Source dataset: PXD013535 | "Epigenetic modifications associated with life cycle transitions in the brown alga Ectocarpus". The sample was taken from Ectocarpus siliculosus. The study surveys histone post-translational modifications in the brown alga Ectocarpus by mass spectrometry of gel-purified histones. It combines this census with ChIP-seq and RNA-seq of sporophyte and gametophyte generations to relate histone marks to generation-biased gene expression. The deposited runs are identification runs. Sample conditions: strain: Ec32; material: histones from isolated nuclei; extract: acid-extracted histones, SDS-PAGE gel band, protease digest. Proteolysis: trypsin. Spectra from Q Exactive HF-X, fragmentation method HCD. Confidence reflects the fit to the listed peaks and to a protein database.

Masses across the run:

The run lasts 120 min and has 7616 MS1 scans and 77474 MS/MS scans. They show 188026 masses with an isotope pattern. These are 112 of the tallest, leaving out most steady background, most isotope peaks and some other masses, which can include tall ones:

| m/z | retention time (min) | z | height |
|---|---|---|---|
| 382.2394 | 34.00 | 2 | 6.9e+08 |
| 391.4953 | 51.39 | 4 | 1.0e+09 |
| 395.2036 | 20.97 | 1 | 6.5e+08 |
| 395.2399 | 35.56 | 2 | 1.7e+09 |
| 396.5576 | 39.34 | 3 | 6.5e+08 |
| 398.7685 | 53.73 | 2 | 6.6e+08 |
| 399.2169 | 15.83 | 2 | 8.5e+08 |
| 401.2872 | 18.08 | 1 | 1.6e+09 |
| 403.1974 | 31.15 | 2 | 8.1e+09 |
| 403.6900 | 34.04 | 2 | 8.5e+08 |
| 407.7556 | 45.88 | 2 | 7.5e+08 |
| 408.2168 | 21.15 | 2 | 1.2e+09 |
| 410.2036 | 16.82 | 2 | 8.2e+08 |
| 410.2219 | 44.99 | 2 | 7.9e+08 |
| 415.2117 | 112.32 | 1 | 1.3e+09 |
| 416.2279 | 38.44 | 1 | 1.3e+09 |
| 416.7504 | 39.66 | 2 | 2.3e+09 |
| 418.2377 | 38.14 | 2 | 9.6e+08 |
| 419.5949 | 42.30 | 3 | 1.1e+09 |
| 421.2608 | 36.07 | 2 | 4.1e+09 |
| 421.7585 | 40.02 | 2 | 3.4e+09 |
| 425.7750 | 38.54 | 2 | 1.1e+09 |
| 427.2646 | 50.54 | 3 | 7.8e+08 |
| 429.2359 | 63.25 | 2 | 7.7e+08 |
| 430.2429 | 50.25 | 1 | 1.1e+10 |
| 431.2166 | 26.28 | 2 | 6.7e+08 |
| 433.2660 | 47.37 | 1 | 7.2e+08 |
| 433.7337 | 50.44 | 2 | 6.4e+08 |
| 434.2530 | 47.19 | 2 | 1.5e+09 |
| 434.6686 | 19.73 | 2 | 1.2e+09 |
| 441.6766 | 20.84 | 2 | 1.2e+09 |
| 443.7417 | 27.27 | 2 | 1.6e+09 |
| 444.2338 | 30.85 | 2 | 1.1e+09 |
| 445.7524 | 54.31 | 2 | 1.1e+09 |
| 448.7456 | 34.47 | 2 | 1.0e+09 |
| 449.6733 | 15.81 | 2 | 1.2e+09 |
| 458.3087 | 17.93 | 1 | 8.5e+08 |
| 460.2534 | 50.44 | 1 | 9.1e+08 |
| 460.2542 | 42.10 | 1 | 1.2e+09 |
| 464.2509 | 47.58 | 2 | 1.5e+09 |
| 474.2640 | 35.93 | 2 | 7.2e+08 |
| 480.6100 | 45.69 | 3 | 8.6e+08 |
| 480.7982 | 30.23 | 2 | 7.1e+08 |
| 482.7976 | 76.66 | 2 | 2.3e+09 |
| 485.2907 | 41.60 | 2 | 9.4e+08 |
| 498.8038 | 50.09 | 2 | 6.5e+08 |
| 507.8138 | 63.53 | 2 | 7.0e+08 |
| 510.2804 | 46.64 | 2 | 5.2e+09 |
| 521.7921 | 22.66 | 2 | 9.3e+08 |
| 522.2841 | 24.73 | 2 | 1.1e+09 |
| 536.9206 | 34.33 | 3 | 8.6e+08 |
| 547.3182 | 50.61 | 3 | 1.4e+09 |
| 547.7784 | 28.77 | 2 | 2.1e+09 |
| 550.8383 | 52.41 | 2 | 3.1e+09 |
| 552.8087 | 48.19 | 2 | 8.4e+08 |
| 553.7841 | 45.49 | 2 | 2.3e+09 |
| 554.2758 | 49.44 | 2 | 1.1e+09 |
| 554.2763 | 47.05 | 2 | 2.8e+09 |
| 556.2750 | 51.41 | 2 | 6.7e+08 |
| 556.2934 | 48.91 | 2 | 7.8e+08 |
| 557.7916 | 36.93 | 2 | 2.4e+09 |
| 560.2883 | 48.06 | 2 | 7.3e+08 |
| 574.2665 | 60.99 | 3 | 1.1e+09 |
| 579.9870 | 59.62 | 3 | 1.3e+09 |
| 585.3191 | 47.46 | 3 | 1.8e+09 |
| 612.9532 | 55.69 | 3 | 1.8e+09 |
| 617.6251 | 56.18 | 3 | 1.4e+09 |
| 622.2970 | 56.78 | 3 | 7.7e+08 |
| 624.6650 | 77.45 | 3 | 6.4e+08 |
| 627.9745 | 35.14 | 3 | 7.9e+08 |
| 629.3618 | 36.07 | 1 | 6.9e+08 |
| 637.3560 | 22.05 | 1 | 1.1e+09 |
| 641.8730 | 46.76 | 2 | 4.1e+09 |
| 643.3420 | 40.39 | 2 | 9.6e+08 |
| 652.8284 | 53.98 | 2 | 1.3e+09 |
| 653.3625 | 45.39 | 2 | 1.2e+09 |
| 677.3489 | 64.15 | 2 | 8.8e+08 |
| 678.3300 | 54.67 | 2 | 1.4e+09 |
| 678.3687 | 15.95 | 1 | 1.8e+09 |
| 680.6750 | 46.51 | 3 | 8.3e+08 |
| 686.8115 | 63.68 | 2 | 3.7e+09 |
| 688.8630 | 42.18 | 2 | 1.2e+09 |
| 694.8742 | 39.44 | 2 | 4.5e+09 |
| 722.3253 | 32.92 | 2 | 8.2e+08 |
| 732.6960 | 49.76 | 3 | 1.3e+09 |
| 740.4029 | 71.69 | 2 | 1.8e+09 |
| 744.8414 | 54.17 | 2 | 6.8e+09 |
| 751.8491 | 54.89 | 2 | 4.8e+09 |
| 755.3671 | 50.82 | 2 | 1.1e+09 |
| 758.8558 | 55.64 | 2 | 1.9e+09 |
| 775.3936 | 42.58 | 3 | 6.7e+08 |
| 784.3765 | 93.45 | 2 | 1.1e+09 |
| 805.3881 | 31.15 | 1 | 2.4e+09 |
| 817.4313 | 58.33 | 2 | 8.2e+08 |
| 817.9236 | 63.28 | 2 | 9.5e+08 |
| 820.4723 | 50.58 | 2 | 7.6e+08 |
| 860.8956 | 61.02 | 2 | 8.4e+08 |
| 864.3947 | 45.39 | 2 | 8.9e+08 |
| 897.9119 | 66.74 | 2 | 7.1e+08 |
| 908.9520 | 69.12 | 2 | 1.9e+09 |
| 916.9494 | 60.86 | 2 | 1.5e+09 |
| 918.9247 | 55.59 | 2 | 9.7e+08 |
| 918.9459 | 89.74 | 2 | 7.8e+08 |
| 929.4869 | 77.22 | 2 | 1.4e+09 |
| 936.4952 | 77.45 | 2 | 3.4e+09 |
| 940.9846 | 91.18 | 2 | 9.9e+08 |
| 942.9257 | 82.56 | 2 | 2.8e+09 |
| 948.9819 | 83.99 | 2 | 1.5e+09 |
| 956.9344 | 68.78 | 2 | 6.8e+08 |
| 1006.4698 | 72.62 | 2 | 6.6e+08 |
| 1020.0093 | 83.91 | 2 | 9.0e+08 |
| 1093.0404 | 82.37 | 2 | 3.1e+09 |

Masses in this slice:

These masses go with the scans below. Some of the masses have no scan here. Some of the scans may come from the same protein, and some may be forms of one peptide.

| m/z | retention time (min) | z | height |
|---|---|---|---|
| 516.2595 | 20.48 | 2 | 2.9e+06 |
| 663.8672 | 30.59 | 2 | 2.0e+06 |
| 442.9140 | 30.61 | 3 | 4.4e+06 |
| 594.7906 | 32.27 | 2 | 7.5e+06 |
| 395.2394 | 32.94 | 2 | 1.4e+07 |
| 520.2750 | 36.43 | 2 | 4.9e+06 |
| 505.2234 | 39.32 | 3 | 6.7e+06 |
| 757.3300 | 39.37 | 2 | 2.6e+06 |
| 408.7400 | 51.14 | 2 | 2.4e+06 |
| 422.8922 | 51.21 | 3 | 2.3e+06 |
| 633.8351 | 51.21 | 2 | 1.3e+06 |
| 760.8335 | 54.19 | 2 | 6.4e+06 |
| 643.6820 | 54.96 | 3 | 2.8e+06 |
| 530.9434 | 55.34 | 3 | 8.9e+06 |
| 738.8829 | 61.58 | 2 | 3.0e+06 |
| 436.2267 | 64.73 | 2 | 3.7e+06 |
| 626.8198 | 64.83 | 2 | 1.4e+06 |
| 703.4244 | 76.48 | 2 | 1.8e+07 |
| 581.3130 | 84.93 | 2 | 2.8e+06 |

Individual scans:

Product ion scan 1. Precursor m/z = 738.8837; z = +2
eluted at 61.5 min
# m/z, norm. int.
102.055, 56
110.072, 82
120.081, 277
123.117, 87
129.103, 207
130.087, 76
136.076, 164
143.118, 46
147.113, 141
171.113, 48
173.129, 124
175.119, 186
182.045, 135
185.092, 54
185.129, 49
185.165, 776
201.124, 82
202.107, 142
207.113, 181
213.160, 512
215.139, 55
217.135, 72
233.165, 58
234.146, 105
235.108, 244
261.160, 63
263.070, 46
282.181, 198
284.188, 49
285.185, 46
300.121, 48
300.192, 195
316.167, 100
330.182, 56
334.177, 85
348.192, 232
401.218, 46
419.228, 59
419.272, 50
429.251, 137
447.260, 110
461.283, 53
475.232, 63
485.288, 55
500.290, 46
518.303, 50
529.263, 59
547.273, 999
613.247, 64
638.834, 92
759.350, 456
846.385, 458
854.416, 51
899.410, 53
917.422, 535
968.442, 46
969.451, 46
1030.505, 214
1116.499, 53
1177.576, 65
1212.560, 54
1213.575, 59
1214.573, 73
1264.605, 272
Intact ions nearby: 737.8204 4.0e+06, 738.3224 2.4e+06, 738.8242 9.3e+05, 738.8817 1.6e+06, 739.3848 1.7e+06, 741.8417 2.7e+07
Leading candidate: IVSFLASPDPSESK
Certainty: very strong
Protein: Similar to DEK oncogene (DNA binding) (Esi_0042_0039, D7G0W0)
Fragment ions:
102.055 immonium E
120.081 immonium F
129.103 y1-H2O
130.087 y1-NH3
147.113 y1
185.092 internal SP
185.129 internal LA
185.165 a2
207.113 internal SF-CO
213.160 b2
233.165 internal FL-CO
234.146 y2
235.108 internal SF
261.160 internal FL
282.181 b3-H2O
300.121 internal SPD
300.192 b3
316.167 internal VSF-H2O
330.182 internal SFL-H2O
334.177 internal VSF
348.192 internal SFL
419.228 internal SFLA
429.251 b4-H2O
447.260 b4
529.263 y5-H2O
547.273 y5
613.247 internal PDPSES
759.350 y7
846.385 y8
899.410 y9-H2O
917.422 y9
1030.505 y10
1177.576 y11
1264.605 y12

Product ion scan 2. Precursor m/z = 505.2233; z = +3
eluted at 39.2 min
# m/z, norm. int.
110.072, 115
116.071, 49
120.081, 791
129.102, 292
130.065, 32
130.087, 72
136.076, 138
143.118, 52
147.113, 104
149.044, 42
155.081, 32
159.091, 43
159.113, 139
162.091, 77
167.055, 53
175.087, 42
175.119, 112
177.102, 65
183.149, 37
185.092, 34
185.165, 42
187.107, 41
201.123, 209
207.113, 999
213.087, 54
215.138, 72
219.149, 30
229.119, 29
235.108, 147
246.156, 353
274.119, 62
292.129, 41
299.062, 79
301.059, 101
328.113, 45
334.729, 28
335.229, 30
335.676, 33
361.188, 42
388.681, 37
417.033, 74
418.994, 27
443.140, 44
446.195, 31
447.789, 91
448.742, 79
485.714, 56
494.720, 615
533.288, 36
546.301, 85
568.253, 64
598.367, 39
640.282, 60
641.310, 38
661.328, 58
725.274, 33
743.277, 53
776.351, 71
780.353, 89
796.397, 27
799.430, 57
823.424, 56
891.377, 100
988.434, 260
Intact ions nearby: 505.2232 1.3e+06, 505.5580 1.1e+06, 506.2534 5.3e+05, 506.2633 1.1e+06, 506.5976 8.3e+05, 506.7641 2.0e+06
Leading candidate: SFSGFPDDDGKDAR
Certainty: very strong
Protein: Similar to DEK oncogene (DNA binding) (Esi_0042_0039, D7G0W0)
Fragment ions:
120.081 immonium F
175.119 y1
185.092 internal PD-CO
207.113 a2
213.087 internal PD
235.108 b2
246.156 y2
274.119 internal FSG-H2O
292.129 internal FSG
328.113 internal PDD
388.681 y7(2+)
443.140 internal PDDD
446.195 y8(2+)
485.714 y9-H2O(2+)
494.720 y9(2+)
546.301 y5
568.253 y10(2+)
640.282 y12(2+)
661.328 y6
776.351 y7
891.377 y8
988.434 y9

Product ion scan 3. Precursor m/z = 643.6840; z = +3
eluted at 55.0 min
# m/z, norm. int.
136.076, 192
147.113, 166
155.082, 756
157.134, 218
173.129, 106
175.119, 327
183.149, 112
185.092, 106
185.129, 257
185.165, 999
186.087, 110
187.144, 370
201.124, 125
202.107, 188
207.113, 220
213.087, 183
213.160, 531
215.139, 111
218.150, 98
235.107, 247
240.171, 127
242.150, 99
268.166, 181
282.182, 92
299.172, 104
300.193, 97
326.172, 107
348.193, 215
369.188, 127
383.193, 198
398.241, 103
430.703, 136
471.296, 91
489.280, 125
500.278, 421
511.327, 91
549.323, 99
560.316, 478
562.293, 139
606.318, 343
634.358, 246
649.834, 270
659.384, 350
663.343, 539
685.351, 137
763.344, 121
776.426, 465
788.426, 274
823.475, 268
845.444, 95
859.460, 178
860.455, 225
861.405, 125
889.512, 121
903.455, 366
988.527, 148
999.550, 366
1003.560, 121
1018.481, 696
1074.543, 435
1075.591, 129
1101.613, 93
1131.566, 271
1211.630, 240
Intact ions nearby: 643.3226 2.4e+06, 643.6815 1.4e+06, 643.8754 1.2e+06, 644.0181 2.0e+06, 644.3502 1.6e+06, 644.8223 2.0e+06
Compared with scan 1, this peptide measures about 452.28 Da heavier. The peaks in common include scan 1's b2, b3 and y1. Shifted by that mass: scan 1's y5 to 999.550 (y10 here), y7 to 1211.630 (y12 here).
Leading candidate: IVSFLASPDPSESKGPVAK
Certainty: very strong
Protein: Similar to DEK oncogene (DNA binding) (Esi_0042_0039, D7G0W0)
Fragment ions:
147.113 y1
185.165 a2
201.124 y2-NH3
213.160 b2
218.150 y2
268.166 internal PVA
282.182 b3-H2O
300.193 b3
348.193 internal SFL
471.296 y5
500.278 y10(2+)
606.318 y12(2+)
649.834 y13(2+)
685.351 y14(2+)
999.550 y10
1211.630 y12

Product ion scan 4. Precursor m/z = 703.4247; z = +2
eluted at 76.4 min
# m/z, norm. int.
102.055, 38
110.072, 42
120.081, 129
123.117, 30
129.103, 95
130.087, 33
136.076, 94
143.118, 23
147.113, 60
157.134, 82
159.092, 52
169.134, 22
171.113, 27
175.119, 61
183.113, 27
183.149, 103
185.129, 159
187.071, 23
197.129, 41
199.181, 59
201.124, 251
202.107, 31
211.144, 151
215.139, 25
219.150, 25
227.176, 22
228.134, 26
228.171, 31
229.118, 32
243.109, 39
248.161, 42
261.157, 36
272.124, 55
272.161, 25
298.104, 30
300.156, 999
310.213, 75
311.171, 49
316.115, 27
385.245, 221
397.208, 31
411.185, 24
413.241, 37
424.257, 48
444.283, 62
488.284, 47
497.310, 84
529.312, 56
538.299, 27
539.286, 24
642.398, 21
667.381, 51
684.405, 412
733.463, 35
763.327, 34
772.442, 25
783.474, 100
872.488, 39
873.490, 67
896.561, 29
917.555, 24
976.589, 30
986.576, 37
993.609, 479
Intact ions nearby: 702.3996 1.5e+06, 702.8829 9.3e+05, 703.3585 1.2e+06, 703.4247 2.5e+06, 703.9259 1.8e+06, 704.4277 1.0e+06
Leading candidate: LADIPIVPVNLNK
Certainty: very strong
Protein: Similar to DEK oncogene (DNA binding) (Esi_0042_0039, D7G0W0)
Fragment ions:
129.103 y1-H2O
130.087 y1-NH3
147.113 y1
157.134 a2
169.134 internal VP-CO
183.149 internal IP-CO
185.129 b2
187.071 internal AD
197.129 internal VP
201.124 internal DI-CO
211.144 internal IP
228.134 internal NL
229.118 internal DI
261.157 y2
272.161 a3
300.156 b3
310.213 internal PIV
311.171 internal PVN
385.245 a4
397.208 internal ADIP
413.241 b4
424.257 internal PVNL
488.284 y4
497.310 y9(2+)
538.299 internal PVNLN
667.381 y6-NH3
684.405 y6
783.474 y7
896.561 y8
976.589 y9-NH3
993.609 y9
Looks chimeric with: GDVFLTELPGSIR, charge 2, m/z 702.38; its peaks: y1 175.119, b3 272.124, y5 529.312, y6 642.398, y8 872.488

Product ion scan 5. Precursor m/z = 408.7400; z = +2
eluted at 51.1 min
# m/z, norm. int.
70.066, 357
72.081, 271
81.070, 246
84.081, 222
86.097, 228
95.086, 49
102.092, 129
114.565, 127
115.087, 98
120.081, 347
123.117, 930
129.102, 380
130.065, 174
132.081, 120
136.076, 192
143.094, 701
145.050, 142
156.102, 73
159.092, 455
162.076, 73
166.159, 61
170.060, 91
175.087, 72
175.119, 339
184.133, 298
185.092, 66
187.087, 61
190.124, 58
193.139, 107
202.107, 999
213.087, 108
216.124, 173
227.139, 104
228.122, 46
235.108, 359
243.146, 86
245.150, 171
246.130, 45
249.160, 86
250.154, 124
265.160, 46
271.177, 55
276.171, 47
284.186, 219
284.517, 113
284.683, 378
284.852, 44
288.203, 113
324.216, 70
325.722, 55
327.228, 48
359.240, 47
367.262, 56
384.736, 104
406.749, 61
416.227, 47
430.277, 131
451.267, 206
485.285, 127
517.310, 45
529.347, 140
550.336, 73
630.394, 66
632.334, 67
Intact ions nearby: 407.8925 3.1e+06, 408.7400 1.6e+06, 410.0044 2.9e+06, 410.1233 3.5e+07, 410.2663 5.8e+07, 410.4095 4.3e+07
Leading candidate: WTVAALR
Certainty: very strong
Protein: Similar to DEK oncogene (DNA binding) (Esi_0042_0039, D7G0W0)
Fragment ions:
72.081 immonium V
86.097 immonium L/I
159.092 immonium W
175.119 y1
271.177 y2-NH3
288.203 y2
359.240 y3
430.277 y4
529.347 y5
630.394 y6

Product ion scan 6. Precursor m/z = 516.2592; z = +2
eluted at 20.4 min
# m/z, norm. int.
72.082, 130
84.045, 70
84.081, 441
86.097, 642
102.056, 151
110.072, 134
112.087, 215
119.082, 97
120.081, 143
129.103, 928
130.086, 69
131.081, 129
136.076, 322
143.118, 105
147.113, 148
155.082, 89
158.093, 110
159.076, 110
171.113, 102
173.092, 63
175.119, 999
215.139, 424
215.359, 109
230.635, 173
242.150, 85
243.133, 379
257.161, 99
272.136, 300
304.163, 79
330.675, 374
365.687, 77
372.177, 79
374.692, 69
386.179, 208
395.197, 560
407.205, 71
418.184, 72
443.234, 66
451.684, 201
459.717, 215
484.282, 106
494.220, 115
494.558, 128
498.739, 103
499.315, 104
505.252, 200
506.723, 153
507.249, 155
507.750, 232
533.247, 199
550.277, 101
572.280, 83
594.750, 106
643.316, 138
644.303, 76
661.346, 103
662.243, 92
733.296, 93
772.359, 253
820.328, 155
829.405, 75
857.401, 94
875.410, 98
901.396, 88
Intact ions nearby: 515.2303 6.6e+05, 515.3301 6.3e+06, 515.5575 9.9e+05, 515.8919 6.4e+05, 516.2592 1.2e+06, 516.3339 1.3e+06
Leading candidate: LEEAERER
Certainty: very strong
Protein: Uncharacterized protein (Esi_0220_0024, D8LIM9)
Fragment ions:
84.045 immonium E-H2O
86.097 immonium L/I
102.056 immonium E
112.087 immonium R-NH3
158.093 y1-NH3
175.119 y1
215.139 a2
243.133 b2
304.163 y2
330.675 y5(2+)
372.177 b3
395.197 y6(2+)
443.234 y3-NH3
459.717 y7(2+)
507.750 precursor-NH3(2+)
572.280 y4-NH3
643.316 y5-NH3
772.359 y6-NH3
829.405 a7
857.401 b7
901.396 y7-NH3

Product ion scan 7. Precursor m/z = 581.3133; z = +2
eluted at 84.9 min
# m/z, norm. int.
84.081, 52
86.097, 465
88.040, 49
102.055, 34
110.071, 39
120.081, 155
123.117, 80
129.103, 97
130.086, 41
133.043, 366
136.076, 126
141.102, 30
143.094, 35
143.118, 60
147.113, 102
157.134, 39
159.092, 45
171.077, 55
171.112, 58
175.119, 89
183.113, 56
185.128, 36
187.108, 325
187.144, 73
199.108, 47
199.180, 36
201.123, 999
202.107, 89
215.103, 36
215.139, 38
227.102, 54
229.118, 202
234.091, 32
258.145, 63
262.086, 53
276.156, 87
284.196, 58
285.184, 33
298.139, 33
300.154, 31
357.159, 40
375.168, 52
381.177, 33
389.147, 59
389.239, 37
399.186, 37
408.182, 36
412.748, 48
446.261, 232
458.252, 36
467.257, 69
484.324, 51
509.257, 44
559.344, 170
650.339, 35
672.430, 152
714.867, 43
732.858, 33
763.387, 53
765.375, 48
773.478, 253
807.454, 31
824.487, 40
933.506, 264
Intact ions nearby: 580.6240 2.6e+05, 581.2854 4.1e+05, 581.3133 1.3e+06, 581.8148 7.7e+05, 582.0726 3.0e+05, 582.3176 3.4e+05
Leading candidate: DLC(cam)TLLGLEK
Certainty: very strong
Protein: Similar to DEK oncogene (DNA binding) (Esi_0042_0039, D7G0W0)
Fragment ions:
84.081 immonium K-NH3
86.097 immonium L/I
88.040 a1
102.055 immonium E
129.103 y1-H2O
130.086 y1-NH3
133.043 immonium C(cam)
143.118 internal LG-CO
147.113 y1
171.112 internal LG
187.144 internal TL-CO
201.123 a2
215.139 internal TL
229.118 b2
234.091 internal C(cam)T-CO
258.145 y2-H2O
262.086 internal C(cam)T
276.156 y2
284.196 internal LLG
300.154 internal GLE
357.159 internal LC(cam)T-H2O
375.168 internal LC(cam)T
389.147 b3
389.239 y3
446.261 y4
458.252 y8-H2O(2+)
467.257 y8(2+)
559.344 y5
672.430 y6
773.478 y7
933.506 y8

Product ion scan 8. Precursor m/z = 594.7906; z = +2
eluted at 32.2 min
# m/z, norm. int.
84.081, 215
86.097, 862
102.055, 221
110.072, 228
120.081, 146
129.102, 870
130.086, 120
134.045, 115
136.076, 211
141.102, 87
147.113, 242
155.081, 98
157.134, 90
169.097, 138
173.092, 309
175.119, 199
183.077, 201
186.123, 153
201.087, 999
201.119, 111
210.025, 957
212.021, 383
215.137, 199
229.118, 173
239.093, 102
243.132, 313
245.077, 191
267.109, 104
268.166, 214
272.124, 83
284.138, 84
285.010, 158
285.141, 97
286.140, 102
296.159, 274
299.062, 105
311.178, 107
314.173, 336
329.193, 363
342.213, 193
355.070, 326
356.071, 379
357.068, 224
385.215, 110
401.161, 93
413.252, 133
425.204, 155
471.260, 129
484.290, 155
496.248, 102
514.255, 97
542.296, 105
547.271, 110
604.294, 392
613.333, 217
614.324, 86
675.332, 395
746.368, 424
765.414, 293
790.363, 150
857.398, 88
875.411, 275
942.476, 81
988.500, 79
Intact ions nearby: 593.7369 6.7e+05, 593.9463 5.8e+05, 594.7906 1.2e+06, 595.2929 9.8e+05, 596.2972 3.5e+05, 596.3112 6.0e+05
Leading candidate: LEAAEEELER
Certainty: weak
Protein: JmjC domain-containing protein (Esi_0038_0120, D8LM10), if the peptide is right
Fragment ions:
86.097 immonium L/I
102.055 immonium E
175.119 y1
215.137 a2
243.132 b2
272.124 internal EAA
296.159 b3-H2O
314.173 b3
385.215 b4
496.248 b5-H2O
514.255 b5
675.332 y5
857.398 y7-H2O
875.411 y7

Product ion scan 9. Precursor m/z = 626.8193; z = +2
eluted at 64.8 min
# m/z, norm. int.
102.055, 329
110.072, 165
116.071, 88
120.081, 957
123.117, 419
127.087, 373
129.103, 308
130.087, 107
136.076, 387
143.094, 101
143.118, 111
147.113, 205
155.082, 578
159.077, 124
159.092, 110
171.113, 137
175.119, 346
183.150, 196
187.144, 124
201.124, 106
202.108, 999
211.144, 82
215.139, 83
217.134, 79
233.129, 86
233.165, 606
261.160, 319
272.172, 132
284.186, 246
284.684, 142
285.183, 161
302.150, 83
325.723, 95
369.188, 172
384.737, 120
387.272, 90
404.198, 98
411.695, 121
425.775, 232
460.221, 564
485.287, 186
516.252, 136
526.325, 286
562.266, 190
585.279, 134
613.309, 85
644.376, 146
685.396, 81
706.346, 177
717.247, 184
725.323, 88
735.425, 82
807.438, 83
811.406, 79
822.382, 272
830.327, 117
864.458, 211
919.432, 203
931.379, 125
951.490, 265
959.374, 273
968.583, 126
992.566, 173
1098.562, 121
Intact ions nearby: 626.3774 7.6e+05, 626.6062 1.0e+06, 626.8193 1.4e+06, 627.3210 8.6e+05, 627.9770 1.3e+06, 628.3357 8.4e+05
Leading candidate: GPFSGYAADLVR
Certainty: very strong
Protein: Glutamate--cysteine ligase (GCL, D8LJD4)
Fragment ions:
120.081 immonium F
127.087 a2
136.076 immonium Y
155.082 b2
175.119 y1
302.150 b3
387.272 y3
644.376 y6
807.438 y7
864.458 y8
951.490 y9
1098.562 y10

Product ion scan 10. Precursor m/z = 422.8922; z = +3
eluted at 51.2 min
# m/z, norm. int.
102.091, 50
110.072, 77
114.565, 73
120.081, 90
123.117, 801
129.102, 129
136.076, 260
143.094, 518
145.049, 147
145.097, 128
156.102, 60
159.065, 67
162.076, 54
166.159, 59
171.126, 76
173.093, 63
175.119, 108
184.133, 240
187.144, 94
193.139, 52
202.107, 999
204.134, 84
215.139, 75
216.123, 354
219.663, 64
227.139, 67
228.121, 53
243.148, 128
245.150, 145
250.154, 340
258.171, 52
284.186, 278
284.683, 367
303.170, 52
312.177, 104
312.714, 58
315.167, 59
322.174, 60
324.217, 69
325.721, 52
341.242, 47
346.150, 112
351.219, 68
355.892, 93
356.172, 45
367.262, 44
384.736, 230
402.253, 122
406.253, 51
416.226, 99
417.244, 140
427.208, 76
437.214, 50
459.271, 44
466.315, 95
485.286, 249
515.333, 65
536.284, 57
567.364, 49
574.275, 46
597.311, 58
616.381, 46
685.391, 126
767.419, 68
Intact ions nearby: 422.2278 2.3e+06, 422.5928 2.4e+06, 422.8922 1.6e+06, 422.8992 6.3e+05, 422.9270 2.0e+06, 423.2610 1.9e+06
Leading candidate: AFHAFLYGGVGK
Certainty: strong
Protein: Similar to DEK oncogene (DNA binding) (Esi_0042_0039, D7G0W0)
Fragment ions:
110.072 immonium H
120.081 immonium F
129.102 y1-H2O
136.076 immonium Y
204.134 y2
356.172 b3
417.244 y5
427.208 b4
574.275 b5
Looks chimeric with: LDHAVLTLVQR, charge 3, m/z 422.25; its peaks: y1 175.119, b4 437.214, y4 515.333, b5 536.284, y5 616.381

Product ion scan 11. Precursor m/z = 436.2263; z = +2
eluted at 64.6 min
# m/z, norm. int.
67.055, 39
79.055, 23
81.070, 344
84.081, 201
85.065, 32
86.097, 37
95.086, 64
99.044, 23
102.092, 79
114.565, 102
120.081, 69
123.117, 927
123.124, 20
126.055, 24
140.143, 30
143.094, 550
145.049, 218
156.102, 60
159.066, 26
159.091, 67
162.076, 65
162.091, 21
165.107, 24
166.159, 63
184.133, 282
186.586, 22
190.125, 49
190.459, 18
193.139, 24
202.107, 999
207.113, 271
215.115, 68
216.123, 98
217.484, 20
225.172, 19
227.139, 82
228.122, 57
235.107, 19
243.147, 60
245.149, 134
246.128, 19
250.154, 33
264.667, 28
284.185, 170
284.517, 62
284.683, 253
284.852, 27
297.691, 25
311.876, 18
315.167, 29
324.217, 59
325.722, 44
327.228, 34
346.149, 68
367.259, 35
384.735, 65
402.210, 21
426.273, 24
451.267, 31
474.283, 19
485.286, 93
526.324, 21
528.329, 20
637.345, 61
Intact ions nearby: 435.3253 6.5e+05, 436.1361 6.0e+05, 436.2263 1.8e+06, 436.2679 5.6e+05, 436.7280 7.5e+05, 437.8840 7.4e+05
Leading candidate: no confident match

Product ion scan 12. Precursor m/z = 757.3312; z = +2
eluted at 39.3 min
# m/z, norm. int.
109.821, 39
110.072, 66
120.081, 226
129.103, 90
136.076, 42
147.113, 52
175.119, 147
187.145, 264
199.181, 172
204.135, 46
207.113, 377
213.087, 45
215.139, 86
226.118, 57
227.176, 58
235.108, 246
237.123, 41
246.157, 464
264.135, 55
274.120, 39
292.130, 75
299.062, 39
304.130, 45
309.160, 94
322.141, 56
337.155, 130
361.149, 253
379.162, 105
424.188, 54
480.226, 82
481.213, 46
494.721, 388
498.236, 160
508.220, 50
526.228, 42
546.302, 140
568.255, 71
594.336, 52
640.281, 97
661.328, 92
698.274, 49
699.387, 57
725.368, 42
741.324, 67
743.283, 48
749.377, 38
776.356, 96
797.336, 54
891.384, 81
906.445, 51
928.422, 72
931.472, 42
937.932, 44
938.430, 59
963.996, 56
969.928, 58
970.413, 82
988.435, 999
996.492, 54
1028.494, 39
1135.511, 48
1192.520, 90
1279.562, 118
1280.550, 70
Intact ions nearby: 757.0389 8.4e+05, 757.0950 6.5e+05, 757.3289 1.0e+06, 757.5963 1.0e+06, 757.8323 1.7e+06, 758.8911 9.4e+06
Same neutral mass as scan 2, in a different charge state and at about the same time. The peaks in common include that scan's y5, y6, y7, y8, y9, y9(2+), y10(2+) and y12(2+).
Leading candidate: SFSGFPDDDGKDAR
Certainty: very strong
Protein: Similar to DEK oncogene (DNA binding) (Esi_0042_0039, D7G0W0)
Fragment ions:
120.081 immonium F
175.119 y1
207.113 a2
213.087 internal PD
235.108 b2
246.157 y2
274.120 internal FSG-H2O
292.130 internal FSG
304.130 b3-H2O
322.141 b3
361.149 b4-H2O
379.162 b4
494.721 y9(2+)
498.236 a5
508.220 b5-H2O
526.228 b5
546.302 y5
568.255 y10(2+)
640.281 y12(2+)
661.328 y6
776.356 y7
891.384 y8
988.435 y9
1135.511 y10
1192.520 y11
1279.562 y12

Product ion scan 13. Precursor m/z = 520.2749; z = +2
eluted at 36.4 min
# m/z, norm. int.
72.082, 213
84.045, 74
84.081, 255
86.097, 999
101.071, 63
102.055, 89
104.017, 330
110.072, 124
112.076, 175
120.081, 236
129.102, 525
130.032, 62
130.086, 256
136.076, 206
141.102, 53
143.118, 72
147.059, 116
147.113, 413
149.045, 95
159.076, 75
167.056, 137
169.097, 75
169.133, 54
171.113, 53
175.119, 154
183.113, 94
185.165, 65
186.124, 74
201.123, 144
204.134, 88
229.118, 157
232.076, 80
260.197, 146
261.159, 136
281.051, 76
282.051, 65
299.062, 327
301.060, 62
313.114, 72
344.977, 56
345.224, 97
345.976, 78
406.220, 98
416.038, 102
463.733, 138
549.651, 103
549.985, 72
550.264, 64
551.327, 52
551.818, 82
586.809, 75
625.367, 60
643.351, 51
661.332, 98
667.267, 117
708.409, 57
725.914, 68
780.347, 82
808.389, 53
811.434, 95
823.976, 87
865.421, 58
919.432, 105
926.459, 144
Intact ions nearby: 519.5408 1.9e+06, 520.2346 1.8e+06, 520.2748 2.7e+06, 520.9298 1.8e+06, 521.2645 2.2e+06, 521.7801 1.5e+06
Leading candidate: IDADHDLLK
Certainty: very strong
Protein: Similar to DEK oncogene (DNA binding) (Esi_0042_0039, D7G0W0)
Fragment ions:
84.081 immonium K-NH3
86.097 immonium L/I
110.072 immonium H
129.102 y1-H2O
130.086 y1-NH3
147.113 y1
201.123 a2
229.118 b2
260.197 y2
406.220 y7(2+)
463.733 y8(2+)
625.367 y5
667.267 b6
780.347 b7
811.434 y7
926.459 y8

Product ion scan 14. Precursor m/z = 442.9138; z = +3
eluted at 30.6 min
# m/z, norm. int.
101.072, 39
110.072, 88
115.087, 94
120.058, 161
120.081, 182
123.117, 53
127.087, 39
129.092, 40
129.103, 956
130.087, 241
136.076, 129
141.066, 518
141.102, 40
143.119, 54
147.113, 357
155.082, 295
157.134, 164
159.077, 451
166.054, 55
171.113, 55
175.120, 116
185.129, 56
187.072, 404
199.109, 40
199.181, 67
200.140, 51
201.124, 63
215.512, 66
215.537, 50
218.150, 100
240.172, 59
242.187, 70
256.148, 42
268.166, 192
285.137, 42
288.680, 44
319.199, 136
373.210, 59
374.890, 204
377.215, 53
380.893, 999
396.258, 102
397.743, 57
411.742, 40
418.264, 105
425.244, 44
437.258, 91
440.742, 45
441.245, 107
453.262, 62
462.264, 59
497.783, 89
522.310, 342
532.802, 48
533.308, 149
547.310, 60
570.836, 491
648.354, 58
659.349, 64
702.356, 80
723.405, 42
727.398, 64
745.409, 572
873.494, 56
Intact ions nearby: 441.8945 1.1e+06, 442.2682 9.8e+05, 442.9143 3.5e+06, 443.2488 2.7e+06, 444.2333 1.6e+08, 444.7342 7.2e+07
Leading candidate: ADPGLKPTEVTAK
Certainty: very strong
Protein: Similar to DEK oncogene (DNA binding) (Esi_0042_0039, D7G0W0)
Fragment ions:
129.103 y1-H2O
130.087 y1-NH3
147.113 y1
159.077 a2
187.072 b2
200.140 y2-H2O
201.124 y2-NH3
218.150 y2
268.166 internal PGL
319.199 y3
373.210 y7(2+)
380.893 y11(3+)
418.264 y4
437.258 y8(2+)
522.310 y10(2+)
547.310 y5
570.836 y11(2+)
648.354 y6
727.398 y7-H2O
745.409 y7
873.494 y8

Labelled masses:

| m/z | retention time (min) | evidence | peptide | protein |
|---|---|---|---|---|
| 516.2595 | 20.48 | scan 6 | LEEAERER | Uncharacterized protein (D8LIM9) |
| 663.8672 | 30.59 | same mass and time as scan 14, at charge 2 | ADPGLKPTEVTAK | Similar to DEK oncogene (DNA binding) (D7G0W0) |
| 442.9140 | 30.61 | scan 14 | ADPGLKPTEVTAK | Similar to DEK oncogene (DNA binding) (D7G0W0) |
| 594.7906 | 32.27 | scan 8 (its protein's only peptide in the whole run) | LEAAEEELER (uncertain) | JmjC domain-containing protein (D8LM10), if the peptide is right (rests on one peptide) |
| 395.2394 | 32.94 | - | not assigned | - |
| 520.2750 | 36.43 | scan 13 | IDADHDLLK | Similar to DEK oncogene (DNA binding) (D7G0W0) |
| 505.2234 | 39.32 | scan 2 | SFSGFPDDDGKDAR | Similar to DEK oncogene (DNA binding) (D7G0W0) |
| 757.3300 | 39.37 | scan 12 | SFSGFPDDDGKDAR | Similar to DEK oncogene (DNA binding) (D7G0W0) |
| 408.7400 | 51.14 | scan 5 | WTVAALR | Similar to DEK oncogene (DNA binding) (D7G0W0) |
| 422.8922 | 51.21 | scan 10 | AFHAFLYGGVGK | Similar to DEK oncogene (DNA binding) (D7G0W0) |
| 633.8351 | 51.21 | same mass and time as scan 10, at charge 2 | AFHAFLYGGVGK | Similar to DEK oncogene (DNA binding) (D7G0W0) |
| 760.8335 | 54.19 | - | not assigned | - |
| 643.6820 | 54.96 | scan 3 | IVSFLASPDPSESKGPVAK | Similar to DEK oncogene (DNA binding) (D7G0W0) |
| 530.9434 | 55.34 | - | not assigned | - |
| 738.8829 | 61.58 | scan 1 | IVSFLASPDPSESK | Similar to DEK oncogene (DNA binding) (D7G0W0) |
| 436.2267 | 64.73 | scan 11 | not assigned | - |
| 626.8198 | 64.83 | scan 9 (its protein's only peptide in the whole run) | GPFSGYAADLVR | GCL (rests on one peptide) |
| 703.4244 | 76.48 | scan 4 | LADIPIVPVNLNK | Similar to DEK oncogene (DNA binding) (D7G0W0) |
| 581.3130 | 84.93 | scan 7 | DLC(cam)TLLGLEK | Similar to DEK oncogene (DNA binding) (D7G0W0) |

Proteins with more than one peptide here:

- Scans 1, 2, 3, 4, 5, 7, 10, 12, 13 and 14: 9 peptides of Similar to DEK oncogene (DNA binding) (Esi_0042_0039, D7G0W0). These scans cover residues 10-43, 53-66, 76-92, 103-121 and 168-180 of its 333 residues.